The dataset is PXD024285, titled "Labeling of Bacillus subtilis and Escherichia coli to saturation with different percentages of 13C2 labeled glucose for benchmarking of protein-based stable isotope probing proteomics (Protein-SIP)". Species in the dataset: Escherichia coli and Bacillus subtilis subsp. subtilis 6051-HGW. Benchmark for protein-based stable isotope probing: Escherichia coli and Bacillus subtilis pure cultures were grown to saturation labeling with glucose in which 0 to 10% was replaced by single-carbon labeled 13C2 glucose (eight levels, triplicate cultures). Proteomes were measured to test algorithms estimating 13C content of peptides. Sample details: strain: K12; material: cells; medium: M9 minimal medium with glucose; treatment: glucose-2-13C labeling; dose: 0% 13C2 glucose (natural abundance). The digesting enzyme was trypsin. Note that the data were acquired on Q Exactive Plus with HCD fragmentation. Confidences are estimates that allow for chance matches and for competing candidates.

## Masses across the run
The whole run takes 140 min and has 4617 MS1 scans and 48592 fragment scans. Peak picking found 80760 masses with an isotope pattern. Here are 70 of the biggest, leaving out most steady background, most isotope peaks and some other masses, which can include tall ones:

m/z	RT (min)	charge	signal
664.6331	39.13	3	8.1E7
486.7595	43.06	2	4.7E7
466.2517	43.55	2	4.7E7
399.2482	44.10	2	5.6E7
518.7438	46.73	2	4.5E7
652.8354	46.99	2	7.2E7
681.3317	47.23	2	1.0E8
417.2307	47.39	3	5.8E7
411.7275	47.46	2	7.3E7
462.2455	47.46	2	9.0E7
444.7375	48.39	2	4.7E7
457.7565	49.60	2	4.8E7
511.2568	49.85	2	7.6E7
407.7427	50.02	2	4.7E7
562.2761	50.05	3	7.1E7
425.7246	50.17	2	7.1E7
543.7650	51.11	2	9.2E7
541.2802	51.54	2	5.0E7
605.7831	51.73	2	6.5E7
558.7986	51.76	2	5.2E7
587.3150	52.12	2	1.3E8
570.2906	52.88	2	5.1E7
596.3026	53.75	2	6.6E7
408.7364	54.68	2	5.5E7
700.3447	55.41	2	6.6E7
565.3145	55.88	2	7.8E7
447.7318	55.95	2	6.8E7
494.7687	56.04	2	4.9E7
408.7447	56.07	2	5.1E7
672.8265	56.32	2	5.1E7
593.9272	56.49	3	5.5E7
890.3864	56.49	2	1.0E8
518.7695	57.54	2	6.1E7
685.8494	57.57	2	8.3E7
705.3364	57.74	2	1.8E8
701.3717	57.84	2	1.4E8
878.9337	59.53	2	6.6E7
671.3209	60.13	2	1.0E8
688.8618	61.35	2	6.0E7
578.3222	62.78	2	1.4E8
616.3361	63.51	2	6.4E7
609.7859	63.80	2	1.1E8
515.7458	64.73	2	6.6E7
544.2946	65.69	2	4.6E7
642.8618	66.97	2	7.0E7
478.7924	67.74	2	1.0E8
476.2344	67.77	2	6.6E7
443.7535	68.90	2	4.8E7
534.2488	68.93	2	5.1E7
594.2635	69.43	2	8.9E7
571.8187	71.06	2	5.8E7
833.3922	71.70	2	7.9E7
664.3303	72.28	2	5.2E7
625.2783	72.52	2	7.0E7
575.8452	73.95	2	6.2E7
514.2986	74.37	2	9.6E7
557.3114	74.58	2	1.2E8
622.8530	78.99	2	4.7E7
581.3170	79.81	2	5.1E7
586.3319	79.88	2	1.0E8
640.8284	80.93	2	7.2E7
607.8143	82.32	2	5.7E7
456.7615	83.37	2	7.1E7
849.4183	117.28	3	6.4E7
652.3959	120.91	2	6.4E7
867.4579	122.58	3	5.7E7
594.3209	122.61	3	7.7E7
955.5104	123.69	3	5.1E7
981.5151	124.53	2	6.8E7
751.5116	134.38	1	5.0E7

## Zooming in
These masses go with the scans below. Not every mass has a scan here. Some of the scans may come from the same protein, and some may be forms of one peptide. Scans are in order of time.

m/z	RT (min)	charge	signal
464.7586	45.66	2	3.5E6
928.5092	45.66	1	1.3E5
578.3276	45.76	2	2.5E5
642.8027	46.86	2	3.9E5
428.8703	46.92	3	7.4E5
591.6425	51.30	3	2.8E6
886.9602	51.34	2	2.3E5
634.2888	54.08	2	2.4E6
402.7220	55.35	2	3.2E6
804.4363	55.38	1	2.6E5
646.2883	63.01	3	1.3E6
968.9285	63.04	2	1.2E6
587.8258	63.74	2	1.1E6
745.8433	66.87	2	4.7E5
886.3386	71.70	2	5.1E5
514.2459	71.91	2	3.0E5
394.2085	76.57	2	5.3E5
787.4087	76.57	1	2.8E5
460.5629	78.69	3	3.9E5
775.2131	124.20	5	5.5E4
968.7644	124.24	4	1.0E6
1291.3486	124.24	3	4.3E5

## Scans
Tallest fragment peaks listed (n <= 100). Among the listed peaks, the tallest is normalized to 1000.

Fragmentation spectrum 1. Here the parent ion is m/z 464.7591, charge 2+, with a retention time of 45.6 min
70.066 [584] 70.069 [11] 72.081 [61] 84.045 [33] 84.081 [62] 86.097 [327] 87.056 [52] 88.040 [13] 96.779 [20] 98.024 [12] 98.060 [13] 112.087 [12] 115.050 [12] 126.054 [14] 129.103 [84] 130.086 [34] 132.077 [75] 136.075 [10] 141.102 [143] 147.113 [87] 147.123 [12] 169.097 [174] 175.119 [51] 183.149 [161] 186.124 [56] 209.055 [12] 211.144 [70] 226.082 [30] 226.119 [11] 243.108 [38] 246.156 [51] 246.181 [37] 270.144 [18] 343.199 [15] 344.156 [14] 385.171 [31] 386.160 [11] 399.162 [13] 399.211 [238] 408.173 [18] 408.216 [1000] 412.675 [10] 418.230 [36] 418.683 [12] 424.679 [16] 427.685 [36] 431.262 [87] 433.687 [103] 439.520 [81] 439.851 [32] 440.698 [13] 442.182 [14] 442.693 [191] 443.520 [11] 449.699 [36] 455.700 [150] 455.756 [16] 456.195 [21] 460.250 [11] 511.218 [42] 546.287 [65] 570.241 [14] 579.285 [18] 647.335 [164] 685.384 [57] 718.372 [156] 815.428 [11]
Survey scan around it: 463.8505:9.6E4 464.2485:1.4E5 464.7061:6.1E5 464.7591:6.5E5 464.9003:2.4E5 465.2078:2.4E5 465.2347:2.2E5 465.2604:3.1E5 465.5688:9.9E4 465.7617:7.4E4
Ion assignments:
y1 +K	147.11
y2 +V	246.18
y4 +GQ	431.26
y5 +D	546.29
y6 +T	647.34
y7 +A	718.37
y8 +P	815.43
y8 2+	408.22
b2 +LP	211.14
y1-H2O	129.10
y1-NH3	130.09
y8-H2O 2+	399.21
a2	183.15
precursor-H2O 2+	455.76
int(PA-CO)	141.10
int(PA)	169.10
int(PAT)	270.14
int(PATD)	385.17
immonium P	70.07
immonium V	72.08
immonium Q-NH3	84.05
immonium K-NH3	84.08
immonium L/I	86.10
immonium D	88.04
Leading candidate: LPATDGQVK (confident, 99%)
From: Tol-Pal system protein TolB (tolB, P0A857)

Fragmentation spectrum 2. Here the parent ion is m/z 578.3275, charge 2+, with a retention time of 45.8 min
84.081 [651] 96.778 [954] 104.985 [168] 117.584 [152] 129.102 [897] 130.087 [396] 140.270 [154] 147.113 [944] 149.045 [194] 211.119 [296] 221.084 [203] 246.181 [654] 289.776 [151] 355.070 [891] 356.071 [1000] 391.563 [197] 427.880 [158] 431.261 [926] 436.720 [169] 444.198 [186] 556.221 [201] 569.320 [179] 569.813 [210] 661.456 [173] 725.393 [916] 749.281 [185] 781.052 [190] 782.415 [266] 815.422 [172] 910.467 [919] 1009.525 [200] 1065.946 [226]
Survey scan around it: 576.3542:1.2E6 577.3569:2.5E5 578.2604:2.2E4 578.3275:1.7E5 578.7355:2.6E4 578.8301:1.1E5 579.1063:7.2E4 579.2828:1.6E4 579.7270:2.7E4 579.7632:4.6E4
Against scan 1, the neutral mass is about 227.14 Da heavier. Shared peaks include that scan's y1, y2, y4 and y8.
Ion assignments:
y1 +K	147.11
y2 +V	246.18
y4 +GQ	431.26
y8	815.42
b7	725.39
b8 +G	782.42
b9 +Q	910.47
y1-H2O	129.10
y1-NH3	130.09
b2-NH3	211.12
precursor-H2O 2+	569.32
precursor-NH3 2+	569.81
immonium K-NH3	84.08
Leading candidate: ARLPATDGQVK (confident, 99%)
From: Tol-Pal system protein TolB (tolB, P0A857)

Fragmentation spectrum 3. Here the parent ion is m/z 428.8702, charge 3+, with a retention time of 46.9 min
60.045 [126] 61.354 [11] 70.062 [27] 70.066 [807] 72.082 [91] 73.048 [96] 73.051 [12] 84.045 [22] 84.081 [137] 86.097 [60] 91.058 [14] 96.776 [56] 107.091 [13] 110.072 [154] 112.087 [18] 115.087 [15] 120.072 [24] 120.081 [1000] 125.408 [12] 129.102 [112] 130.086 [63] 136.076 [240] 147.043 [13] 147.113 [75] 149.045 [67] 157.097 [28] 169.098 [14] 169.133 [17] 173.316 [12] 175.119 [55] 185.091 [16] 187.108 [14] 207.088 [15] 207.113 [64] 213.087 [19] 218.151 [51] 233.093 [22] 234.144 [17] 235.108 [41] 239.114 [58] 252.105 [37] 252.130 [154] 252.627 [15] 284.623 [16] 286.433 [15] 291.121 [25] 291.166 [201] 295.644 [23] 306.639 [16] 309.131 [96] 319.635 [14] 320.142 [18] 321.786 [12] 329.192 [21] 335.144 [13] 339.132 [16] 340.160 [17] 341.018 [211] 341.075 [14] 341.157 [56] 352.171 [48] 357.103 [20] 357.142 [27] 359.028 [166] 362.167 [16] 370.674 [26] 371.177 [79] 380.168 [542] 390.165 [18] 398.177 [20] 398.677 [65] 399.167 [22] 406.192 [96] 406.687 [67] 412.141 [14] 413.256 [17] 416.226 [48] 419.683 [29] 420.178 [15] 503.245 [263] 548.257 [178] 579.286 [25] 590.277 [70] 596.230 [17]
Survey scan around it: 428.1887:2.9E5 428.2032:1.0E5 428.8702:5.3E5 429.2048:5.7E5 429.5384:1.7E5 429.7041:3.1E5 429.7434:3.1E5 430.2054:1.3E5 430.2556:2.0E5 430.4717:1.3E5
Ion assignments:
y1 +K	147.11
y2 +S	234.14
y3 +G	291.17
y4 +D	406.19
y5 +P	503.25
y5 2+	252.13
y6 +S	590.28
y6 2+	295.64
b2 +HN	252.11
b3 +G	309.13
b4 +A	380.17
b5 2+ +P	239.11
b6 +A	548.26
y1-H2O	129.10
y1-NH3	130.09
b3-H2O	291.12
a4	352.17
int(SP-CO)	157.10
int(AP)	169.10
int(SP)	185.09
int(FS-CO)	207.11
int(PD)	213.09
int(FS)	235.11
int(NGAP)	340.16
int(SPDG)	357.14
immonium S	60.05
immonium P	70.07
immonium K-NH3	84.08
immonium H	110.07
immonium F	120.08
Leading candidate: HNGAPAFSPDGSK (confident, 99%)
From: Tol-Pal system protein TolB (tolB, P0A857)

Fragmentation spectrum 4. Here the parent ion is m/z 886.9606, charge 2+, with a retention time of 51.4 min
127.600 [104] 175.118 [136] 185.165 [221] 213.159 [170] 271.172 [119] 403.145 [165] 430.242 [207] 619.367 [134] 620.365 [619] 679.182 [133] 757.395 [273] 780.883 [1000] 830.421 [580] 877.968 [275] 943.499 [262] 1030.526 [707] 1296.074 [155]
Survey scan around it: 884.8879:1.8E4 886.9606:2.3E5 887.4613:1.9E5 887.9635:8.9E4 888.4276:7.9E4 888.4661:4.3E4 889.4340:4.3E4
Ion assignments:
y1 +R	175.12
y4 +PTG	430.24
y7 +VNN	757.40
y9 +SV	943.50
y10 +S	1030.53
y15 2+	780.88
b2 +IV	213.16
b8	830.42
a2	185.17
int(TEGD)	403.15
Leading candidate: IVTEGDKSSVVNNPTGR (fairly confident, 90%)
From: Stationary-phase-induced ribosome-associated protein (sra, P68193)

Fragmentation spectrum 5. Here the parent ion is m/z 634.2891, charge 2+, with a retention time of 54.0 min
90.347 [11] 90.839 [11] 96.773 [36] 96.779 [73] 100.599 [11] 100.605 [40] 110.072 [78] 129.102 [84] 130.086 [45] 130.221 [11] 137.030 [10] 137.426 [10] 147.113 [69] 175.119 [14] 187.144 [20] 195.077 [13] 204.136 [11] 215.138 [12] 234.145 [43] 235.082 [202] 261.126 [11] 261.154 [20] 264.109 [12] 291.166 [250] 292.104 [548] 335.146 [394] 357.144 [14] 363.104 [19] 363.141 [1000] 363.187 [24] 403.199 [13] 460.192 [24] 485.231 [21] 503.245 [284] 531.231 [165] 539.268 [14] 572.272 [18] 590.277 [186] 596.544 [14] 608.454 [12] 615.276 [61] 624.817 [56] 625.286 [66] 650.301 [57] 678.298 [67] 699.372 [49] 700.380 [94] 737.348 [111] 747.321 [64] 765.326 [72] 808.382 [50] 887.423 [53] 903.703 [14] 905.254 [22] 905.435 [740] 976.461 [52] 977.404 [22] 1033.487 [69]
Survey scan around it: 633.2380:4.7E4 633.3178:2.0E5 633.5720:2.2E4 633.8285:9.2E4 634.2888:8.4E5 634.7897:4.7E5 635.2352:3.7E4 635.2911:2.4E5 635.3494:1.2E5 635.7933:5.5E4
Against scan 3, this peptide measures about 17.03 Da lighter. The peaks in common include scan 3's y1, y2, y3, y5 and y6. Shifted by that mass: that scan's b2 to 235.08, b3 to 292.10, b4 to 363.14, b6 to 531.23.
Ion assignments:
y1 +K	147.11
y2 +S	234.15
y3 +G	291.17
y5 +PD	503.25
y6 +S	590.28
y7 +F	737.35
y8 +A	808.38
y9 +P	905.44
y11 +GA	1033.49
b2 +HN(-nh3)	235.08
b3 +G	292.10
b4 +A	363.14
b5 +P	460.19
b6 +A	531.23
b7 +F	678.30
b8 +S	765.33
b10 +PD	977.40
y1-H2O	129.10
y1-NH3	130.09
y5-H2O	485.23
y6-H2O	572.27
y9-H2O	887.42
b8-H2O	747.32
a3	264.11
a4	335.15
a7	650.30
precursor-H2O 2+	625.29
int(PAFS)	403.20
int(PAFSPD)	615.28
immonium H	110.07
Leading candidate: HN(-nh3)GAPAFSPDGSK (leaning, 75%); anything else (doubtful, 25%)
From: Tol-Pal system protein TolB (tolB, P0A857), if the peptide is right

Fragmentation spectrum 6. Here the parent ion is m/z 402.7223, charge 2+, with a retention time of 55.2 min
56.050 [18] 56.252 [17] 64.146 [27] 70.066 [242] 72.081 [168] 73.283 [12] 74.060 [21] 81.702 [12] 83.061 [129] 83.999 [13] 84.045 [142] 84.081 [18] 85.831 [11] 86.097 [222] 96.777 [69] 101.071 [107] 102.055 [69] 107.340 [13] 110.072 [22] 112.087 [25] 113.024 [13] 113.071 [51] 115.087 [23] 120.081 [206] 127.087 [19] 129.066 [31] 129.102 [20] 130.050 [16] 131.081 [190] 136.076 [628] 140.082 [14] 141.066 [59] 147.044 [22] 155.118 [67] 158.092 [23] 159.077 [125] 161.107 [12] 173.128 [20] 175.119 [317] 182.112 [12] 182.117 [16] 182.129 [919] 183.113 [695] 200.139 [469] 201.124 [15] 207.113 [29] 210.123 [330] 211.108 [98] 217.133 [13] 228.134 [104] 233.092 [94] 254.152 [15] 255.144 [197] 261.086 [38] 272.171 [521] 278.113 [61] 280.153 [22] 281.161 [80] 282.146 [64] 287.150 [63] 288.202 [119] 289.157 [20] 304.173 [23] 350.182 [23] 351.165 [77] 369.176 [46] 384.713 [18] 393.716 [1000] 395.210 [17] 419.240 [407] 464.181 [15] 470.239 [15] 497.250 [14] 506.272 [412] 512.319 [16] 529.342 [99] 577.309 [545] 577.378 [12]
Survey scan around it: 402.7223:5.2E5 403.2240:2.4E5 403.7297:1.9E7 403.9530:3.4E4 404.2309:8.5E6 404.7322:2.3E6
Ion assignments:
y1 +R	175.12
y2 +P	272.17
y3 +F	419.24
y4 +S	506.27
y5 +A	577.31
y5 2+	289.16
b2 +QV	228.13
y1-NH3	158.09
y2-NH3	255.14
y5-H2O 2+	280.15
b2-H2O	210.12
b2-NH3	211.11
b3-H2O	281.16
b3-NH3	282.15
b4-NH3	369.18
a1	101.07
a2	200.14
precursor-H2O 2+	393.72
int(AS-CO)	131.08
int(AS-H2O)	141.07
int(AS)	159.08
immonium P	70.07
immonium V	72.08
immonium Q-NH3	84.05
immonium R-NH3	112.09
immonium F	120.08
Leading candidate: QVASFPR (confident, 99%)
From: Tol-Pal system protein TolB (tolB, P0A857)

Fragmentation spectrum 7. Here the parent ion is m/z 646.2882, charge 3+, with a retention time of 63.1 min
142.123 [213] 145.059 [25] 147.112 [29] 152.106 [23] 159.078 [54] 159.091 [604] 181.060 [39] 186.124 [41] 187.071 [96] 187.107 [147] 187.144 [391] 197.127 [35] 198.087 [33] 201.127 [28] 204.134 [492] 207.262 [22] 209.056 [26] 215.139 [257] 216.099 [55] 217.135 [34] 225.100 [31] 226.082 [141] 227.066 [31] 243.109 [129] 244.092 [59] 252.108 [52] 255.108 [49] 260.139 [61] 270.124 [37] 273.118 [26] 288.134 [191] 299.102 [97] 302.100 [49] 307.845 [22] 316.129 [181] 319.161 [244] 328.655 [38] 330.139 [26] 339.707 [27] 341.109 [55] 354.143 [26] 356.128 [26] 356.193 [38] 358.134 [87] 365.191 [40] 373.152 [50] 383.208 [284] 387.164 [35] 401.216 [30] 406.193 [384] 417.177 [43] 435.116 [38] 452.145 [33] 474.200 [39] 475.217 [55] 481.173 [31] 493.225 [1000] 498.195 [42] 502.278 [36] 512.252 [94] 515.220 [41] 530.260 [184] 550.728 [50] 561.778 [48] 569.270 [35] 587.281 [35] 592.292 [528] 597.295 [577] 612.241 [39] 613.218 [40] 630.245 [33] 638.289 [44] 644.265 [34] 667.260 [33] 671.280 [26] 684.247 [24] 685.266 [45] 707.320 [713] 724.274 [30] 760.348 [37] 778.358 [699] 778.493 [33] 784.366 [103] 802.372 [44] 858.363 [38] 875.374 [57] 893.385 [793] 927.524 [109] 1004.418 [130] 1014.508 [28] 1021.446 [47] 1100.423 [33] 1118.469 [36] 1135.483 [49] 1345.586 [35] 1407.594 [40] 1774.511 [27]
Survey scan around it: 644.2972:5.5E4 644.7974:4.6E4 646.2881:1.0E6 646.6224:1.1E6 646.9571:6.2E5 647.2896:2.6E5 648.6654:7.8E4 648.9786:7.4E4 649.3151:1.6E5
Ion assignments:
y1 +K	147.11
y2 +G	204.13
y3 +D	319.16
y4 +S	406.19
y5 +S	493.23
y6 +V	592.29
y7 +D	707.32
y8 +A	778.36
y9 +D	893.39
y10 +Q	1021.45
y11 +N	1135.48
y14 +GSQ	1407.59
b2 +IT	215.14
b3 +W	401.22
b4 +E	530.26
b5 +G	587.28
b7 +SQ	802.37
y2-H2O	186.12
y2-NH3	187.11
y5-H2O	475.22
y6-NH3 2+	288.13
y8-H2O	760.35
y9-H2O	875.37
y10-NH3	1004.42
b2-H2O	197.13
b3-H2O	383.21
b4-H2O	512.25
b5-H2O	569.27
b7-H2O	784.37
a2	187.14
int(GS)	145.06
int(EG-CO)	159.08
int(EG)	187.07
int(SQ-H2O)	198.09
int(SQ)	216.10
int(QN)	243.11
int(QD)	244.09
int(GSQ-H2O)	255.11
int(GSQ)	273.12
int(DAD)	302.10
int(WE)	316.13
int(SQN)	330.14
int(NQD)	358.13
int(WEG)	373.15
int(GSQN)	387.16
int(TWE)	417.18
int(TWEG)	474.20
immonium W	159.09
Leading candidate: ITWEGSQNQDADVSSDGK (confident, 99%)
From: Tol-Pal system protein TolB (tolB, P0A857)

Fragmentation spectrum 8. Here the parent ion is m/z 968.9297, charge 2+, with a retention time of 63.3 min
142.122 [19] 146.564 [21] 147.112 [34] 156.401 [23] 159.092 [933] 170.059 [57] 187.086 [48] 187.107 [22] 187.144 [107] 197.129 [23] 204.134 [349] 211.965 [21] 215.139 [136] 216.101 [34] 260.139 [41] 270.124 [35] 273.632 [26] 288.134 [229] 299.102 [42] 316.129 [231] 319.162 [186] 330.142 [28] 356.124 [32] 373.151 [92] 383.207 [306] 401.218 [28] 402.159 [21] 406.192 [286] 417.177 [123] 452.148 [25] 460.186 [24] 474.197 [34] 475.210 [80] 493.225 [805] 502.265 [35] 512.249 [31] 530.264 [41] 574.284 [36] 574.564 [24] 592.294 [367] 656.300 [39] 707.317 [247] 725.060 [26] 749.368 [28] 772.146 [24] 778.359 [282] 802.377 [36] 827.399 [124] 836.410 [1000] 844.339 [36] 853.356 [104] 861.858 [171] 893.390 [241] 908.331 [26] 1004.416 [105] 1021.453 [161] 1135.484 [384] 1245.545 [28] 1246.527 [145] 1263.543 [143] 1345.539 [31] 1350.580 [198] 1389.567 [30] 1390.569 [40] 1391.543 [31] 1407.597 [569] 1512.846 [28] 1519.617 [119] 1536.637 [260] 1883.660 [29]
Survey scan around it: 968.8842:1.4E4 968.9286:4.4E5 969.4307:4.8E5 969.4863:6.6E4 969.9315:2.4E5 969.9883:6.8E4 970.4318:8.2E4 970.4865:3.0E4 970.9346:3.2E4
The same neutral mass as scan 7, in a different charge state and at about the same time. The peaks in common include that scan's y5, y6, y7, y8, y9, y10, y11 and y14.
Ion assignments:
y1 +K	147.11
y2 +G	204.13
y3 +D	319.16
y4 +S	406.19
y5 +S	493.23
y6 +V	592.29
y7 +D	707.32
y8 +A	778.36
y9 +D	893.39
y10 +Q	1021.45
y11 +N	1135.48
y12 +Q	1263.54
y13 +S	1350.58
y14 +G	1407.60
y15 +E	1536.64
y16 2+ +W	861.86
b2 +IT	215.14
b3 +W	401.22
b4 +E	530.26
b7 +GSQ	802.38
y2-NH3	187.11
y5-H2O	475.21
y6-H2O	574.28
y10-NH3	1004.42
y12-H2O	1245.55
y12-NH3	1246.53
y14-H2O	1389.57
y14-NH3	1390.57
y15-NH3	1519.62
y16-NH3 2+	853.36
b2-H2O	197.13
b3-H2O	383.21
b4-H2O	512.25
b6-H2O	656.30
a2	187.14
a4	502.27
int(TW-CO)	260.14
int(TW-H2O)	270.12
int(TW)	288.13
int(WE)	316.13
int(SQN)	330.14
int(WEG)	373.15
int(EGSQ)	402.16
int(TWE)	417.18
int(TWEG)	474.20
immonium W	159.09
Leading candidate: ITWEGSQNQDADVSSDGK (confident, 99%)
From: Tol-Pal system protein TolB (tolB, P0A857)

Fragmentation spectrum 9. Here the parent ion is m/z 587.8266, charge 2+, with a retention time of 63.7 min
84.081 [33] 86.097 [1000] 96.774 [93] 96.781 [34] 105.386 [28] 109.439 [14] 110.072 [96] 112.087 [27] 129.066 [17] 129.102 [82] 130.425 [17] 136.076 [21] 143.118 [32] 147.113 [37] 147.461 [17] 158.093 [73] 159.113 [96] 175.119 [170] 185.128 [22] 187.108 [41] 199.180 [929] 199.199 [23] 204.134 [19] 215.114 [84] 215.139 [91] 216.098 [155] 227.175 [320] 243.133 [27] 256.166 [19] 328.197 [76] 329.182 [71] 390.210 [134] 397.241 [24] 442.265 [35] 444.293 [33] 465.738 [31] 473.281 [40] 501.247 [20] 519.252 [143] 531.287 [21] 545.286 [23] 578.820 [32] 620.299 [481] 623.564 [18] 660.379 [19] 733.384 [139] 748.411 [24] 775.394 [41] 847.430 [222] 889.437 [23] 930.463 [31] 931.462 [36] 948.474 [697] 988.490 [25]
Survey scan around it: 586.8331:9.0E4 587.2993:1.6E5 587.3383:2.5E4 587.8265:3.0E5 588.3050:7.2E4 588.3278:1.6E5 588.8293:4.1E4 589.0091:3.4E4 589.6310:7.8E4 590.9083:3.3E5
Ion assignments:
y1 +R	175.12
y4 +GAS	390.21
y5 +E	519.25
y6 +T	620.30
y7 +L	733.38
y8 +N	847.43
y9 +T	948.47
y10 2+ +I	531.29
b2 +II	227.18
b4 +TN	442.27
y1-NH3	158.09
y9-H2O	930.46
y9-H2O 2+	465.74
a2	199.18
precursor-H2O 2+	578.82
int(GA)	129.07
int(IT)	215.14
int(TN)	216.10
int(ITN)	329.18
immonium L/I	86.10
immonium R-NH3	112.09
y9-H2O isotope	931.46
Leading candidate: IITNLTEGASR (confident, 99%)
From: Signal recognition particle receptor FtsY (ftsY, P10121)

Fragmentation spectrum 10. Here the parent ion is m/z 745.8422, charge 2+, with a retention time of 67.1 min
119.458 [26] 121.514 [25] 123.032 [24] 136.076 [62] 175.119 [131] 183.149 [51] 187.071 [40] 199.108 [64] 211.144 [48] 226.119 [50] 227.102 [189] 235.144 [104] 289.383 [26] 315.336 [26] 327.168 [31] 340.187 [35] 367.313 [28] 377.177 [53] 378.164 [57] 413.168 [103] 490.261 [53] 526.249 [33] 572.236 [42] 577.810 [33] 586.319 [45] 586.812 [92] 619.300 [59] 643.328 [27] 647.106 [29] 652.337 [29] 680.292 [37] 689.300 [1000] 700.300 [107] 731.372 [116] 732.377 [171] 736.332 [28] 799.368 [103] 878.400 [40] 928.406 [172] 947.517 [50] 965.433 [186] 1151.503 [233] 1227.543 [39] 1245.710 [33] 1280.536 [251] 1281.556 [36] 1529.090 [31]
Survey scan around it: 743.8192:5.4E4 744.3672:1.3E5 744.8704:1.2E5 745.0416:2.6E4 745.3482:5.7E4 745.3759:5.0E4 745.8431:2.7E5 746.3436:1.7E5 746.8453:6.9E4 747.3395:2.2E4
Ion assignments:
y1 +R	175.12
y3 +SD	377.18
y4 +L	490.26
y5 +E	619.30
y7 +MQ	878.40
y8 +S	965.43
y10 +GE	1151.50
y11 +E	1280.54
y12 2+ +P	689.30
b2 +IP	211.14
b3 +E	340.19
b5 +GE	526.25
y12-H2O 2+	680.29
a2	183.15
int(EG)	187.07
int(PE-CO)	199.11
int(PE)	227.10
int(PEGE)	413.17
Leading candidate: IPEGESMQELSDR (confident, 99%)
From: Probable phosphoglycerate mutase GpmB (gpmB, P0A7A3)

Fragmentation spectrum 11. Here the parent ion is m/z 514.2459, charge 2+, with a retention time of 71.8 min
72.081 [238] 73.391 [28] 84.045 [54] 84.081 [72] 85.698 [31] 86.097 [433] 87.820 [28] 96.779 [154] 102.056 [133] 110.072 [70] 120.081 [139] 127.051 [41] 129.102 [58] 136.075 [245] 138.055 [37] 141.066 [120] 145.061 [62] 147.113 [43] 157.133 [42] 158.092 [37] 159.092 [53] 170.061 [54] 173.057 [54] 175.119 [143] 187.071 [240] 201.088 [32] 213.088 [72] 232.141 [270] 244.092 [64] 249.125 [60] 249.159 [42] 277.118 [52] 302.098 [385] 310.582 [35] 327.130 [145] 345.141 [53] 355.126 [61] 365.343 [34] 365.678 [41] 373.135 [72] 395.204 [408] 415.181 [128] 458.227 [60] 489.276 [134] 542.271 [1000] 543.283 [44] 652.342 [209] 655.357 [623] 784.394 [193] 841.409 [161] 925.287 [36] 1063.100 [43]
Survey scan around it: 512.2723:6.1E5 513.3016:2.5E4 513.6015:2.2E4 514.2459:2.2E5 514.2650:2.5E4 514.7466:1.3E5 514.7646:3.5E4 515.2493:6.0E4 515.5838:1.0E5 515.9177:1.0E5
Ion assignments: none
Leading candidate: not identified

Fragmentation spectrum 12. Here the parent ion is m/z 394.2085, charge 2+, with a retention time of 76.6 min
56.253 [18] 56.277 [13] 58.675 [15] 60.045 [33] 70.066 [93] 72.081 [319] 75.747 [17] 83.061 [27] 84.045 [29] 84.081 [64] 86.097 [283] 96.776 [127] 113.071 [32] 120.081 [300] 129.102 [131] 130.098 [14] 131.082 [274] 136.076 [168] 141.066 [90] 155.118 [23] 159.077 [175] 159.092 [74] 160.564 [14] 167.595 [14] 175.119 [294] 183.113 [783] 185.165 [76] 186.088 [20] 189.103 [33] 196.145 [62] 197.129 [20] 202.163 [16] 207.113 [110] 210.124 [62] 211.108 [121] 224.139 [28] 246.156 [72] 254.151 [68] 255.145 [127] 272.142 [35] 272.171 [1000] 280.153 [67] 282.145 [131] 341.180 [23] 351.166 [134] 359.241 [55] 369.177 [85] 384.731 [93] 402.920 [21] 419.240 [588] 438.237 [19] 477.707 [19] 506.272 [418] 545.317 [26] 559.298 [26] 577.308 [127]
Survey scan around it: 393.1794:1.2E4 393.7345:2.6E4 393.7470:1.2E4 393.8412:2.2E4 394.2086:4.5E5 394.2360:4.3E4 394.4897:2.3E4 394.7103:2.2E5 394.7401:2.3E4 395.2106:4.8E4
Compared with scan 6, the neutral mass is about 17.03 Da lighter. Recurring here: scan 6's y1, y2, y3, y4 and y5. Shifted by that mass: scan 6's b2 to 211.11.
Ion assignments:
y1 +R	175.12
y2 +P	272.17
y3 +F	419.24
y4 +S	506.27
y5 +A	577.31
b2 +(pyro)-QV	211.11
b3 +A	282.15
b4 +S	369.18
y2-NH3	255.15
y5-H2O	559.30
y5-H2O 2+	280.15
b4-H2O	351.17
a1	84.05
a2	183.11
a3	254.15
a4	341.18
int(AS-CO)	131.08
int(AS-H2O)	141.07
int(AS)	159.08
immonium S	60.05
immonium P	70.07
immonium V	72.08
immonium F	120.08
Leading candidate: (pyro)-QVASFPR (confident, 99%)
From: Tol-Pal system protein TolB (tolB, P0A857)

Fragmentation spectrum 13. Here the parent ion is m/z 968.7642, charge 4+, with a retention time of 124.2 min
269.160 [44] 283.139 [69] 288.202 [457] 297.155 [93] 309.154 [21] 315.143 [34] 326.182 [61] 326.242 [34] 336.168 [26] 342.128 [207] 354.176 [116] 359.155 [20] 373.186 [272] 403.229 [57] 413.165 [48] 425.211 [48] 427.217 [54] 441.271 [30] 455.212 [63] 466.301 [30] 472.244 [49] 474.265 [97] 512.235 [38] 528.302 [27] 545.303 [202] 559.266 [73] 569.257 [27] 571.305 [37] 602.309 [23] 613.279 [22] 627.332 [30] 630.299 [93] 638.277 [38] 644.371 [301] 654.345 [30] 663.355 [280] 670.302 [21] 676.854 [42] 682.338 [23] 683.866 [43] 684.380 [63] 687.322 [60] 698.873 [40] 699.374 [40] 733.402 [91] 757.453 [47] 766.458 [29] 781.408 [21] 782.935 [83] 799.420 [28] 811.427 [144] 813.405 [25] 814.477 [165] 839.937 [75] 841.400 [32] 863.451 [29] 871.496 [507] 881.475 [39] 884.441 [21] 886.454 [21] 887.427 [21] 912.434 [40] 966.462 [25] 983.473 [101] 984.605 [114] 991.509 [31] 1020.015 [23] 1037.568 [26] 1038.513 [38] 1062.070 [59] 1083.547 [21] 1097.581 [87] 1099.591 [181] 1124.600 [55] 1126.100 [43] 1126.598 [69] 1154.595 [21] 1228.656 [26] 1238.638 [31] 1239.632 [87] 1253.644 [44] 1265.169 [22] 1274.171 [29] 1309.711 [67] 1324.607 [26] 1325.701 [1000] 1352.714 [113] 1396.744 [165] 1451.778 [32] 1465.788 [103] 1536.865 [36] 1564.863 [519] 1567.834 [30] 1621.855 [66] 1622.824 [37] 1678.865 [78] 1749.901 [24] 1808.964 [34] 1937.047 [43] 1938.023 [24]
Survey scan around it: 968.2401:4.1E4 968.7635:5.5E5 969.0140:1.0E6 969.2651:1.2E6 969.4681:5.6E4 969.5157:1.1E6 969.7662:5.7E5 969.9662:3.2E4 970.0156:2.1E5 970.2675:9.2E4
Ion assignments:
y2 +LR	288.20
y3 +D	403.23
y4 +A	474.27
y5 +A	545.30
y6 +V	644.37
y7 +I	757.45
y8 +G	814.48
y9 +G	871.50
y12 +EDI	1228.66
y13 +P	1325.70
y13 2+	663.36
y14 +A	1396.74
y14 2+	698.87
y17 +PGA	1621.86
y17 2+	811.43
y18 +G	1678.87
y18 2+	839.94
y19 +A	1749.90
y23 2+	1154.60
y25 2+ +VV	1253.64
b3 +IVI	326.24
b4 +D	441.27
b5 +S	528.30
b7 +GV	684.38
b8 +D	799.42
b9 +S	886.45
b13	1309.71
b14 2+ +G	683.87
b15 +V	1465.79
b15 2+	733.40
b16 +V	1564.86
b16 2+	782.94
b18 +PF	1808.96
b19 +Q	1937.05
b20 2+ +W	1062.07
b21 2+ +A	1097.58
b22 2+ +G	1126.10
b25 2+ +PGA	1238.64
b26 2+ +A	1274.17
y13-H2O 2+	654.35
b8-H2O	781.41
b26-H2O 2+	1265.17
a16	1536.87
int(AGPG)	283.14
int(PGAA)	297.16
int(QW)	315.14
int(PED)	342.13
int(DSGV)	359.16
int(PFQ)	373.19
int(APED)	413.17
int(PEDI)	455.21
int(PIGVV)	466.30
int(PEDIG)	512.24
int(PFQW)	559.27
int(PEDIGG)	569.26
int(PFQWA)	630.30
int(PFQWAG)	687.32
y14 2+ isotope	699.37
b22 2+ isotope	1126.60
Leading candidate: IVIDSGVDSGRPIGVVPFQWAGPGAAPEDIGGIVAADLR (confident, 99%)
From: Tol-Pal system protein TolB (tolB, P0A857)

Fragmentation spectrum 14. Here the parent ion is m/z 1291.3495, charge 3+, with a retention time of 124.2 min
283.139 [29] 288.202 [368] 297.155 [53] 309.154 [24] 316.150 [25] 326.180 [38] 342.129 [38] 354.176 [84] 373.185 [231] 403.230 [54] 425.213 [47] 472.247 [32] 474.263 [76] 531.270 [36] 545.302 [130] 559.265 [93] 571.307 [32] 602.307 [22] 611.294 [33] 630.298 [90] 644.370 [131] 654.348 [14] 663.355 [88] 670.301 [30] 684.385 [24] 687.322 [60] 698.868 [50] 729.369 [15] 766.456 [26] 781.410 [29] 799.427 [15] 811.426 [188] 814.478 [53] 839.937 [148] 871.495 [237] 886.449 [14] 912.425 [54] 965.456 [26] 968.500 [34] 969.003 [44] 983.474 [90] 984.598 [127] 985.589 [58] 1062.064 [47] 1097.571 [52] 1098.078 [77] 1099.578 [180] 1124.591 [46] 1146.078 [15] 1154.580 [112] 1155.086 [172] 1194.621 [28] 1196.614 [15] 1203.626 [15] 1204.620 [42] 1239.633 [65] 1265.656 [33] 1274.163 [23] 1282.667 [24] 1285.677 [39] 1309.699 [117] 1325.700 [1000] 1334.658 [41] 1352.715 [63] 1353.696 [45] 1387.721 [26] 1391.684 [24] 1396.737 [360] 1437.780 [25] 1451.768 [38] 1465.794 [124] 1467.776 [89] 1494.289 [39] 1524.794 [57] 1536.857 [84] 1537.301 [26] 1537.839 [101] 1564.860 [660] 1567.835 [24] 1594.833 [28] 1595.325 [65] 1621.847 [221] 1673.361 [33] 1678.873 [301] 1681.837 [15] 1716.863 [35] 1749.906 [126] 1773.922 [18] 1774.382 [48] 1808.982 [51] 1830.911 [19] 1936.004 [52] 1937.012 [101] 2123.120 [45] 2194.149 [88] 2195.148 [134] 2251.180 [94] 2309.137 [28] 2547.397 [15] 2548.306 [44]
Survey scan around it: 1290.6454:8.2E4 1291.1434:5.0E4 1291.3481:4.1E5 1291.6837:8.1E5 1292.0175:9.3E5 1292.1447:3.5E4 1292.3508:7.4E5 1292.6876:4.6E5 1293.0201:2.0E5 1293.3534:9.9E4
The same neutral mass as scan 13, in a different charge state and at about the same time. The peaks in common include that scan's y14, y14 2+, y17, y17 2+, y18, y18 2+, y19 and y23 2+.
Ion assignments:
y2 +LR	288.20
y3 +D	403.23
y4 +A	474.26
y5 +A	545.30
y6 +V	644.37
y8 +GI	814.48
y9 +G	871.50
y13	1325.70
y13 2+	663.36
y14 +A	1396.74
y14 2+	698.87
y15 +A	1467.78
y16 +G	1524.79
y17 +P	1621.85
y17 2+	811.43
y18 +G	1678.87
y18 2+	839.94
y19 +A	1749.91
y20 +W	1936.00
y20 2+	968.50
y23 2+ +PFQ	1154.58
y31 2+	1537.30
y32 2+ +D	1594.83
y36 2+	1773.92
b7	684.39
b8 +D	799.43
b9 +S	886.45
b11 +GR	1099.58
b12 +P	1196.61
b13 +I	1309.70
b15 +GV	1465.79
b16 +V	1564.86
b18 +PF	1808.98
b19 +Q	1937.01
b20 +W	2123.12
b20 2+	1062.06
b21 +A	2194.15
b21 2+	1097.57
b22 +G	2251.18
b26 2+	1274.16
y13-H2O 2+	654.35
y23-NH3 2+	1146.08
b8-H2O	781.41
b24-NH3 2+	1194.62
b26-NH3 2+	1265.66
precursor-NH3 3+	1285.68
int(AGPG)	283.14
int(PGAA)	297.16
int(IDS)	316.15
int(PED)	342.13
int(PFQ)	373.19
int(PFQW)	559.27
int(PFQWA)	630.30
int(PFQWAG)	687.32
y20 2+ isotope	969.00
b21 2+ isotope	1098.08
y23 2+ isotope	1155.09
y32 2+ isotope	1595.33
b21 isotope	2195.15
Leading candidate: IVIDSGVDSGRPIGVVPFQWAGPGAAPEDIGGIVAADLR (confident, 99%)
From: Tol-Pal system protein TolB (tolB, P0A857)

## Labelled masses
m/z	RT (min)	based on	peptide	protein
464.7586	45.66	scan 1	LPATDGQVK	tolB
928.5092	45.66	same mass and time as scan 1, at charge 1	LPATDGQVK	tolB
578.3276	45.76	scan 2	ARLPATDGQVK	tolB
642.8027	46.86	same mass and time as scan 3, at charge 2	HNGAPAFSPDGSK	tolB
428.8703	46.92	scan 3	HNGAPAFSPDGSK	tolB
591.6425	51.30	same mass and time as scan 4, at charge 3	IVTEGDKSSVVNNPTGR	sra
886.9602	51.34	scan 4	IVTEGDKSSVVNNPTGR	sra
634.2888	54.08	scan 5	HN(-nh3)GAPAFSPDGSK (uncertain)	tolB, if the peptide is right
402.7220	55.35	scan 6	QVASFPR	tolB
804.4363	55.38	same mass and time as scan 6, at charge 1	QVASFPR	tolB
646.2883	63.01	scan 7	ITWEGSQNQDADVSSDGK	tolB
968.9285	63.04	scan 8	ITWEGSQNQDADVSSDGK	tolB
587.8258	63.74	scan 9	IITNLTEGASR	ftsY
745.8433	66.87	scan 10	IPEGESMQELSDR	gpmB
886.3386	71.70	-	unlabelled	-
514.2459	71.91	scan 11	unlabelled	-
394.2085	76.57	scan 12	(pyro)-QVASFPR	tolB
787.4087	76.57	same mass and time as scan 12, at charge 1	(pyro)-QVASFPR	tolB
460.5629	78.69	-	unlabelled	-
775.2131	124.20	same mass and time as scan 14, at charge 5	IVIDSGVDSGRPIGVVPFQWAGPGAAPEDIGGIVAADLR	tolB
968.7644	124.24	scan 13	IVIDSGVDSGRPIGVVPFQWAGPGAAPEDIGGIVAADLR	tolB
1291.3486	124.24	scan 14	IVIDSGVDSGRPIGVVPFQWAGPGAAPEDIGGIVAADLR	tolB

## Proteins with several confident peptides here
- Scans 1, 2, 3, 6, 7, 8, 12, 13 and 14: 6 peptides of Tol-Pal system protein TolB (tolB, P0A857). These scans cover residues 25-63, 238-257, 327-344 and 412-422 of its 430 residues. Scan 5 may belong here too.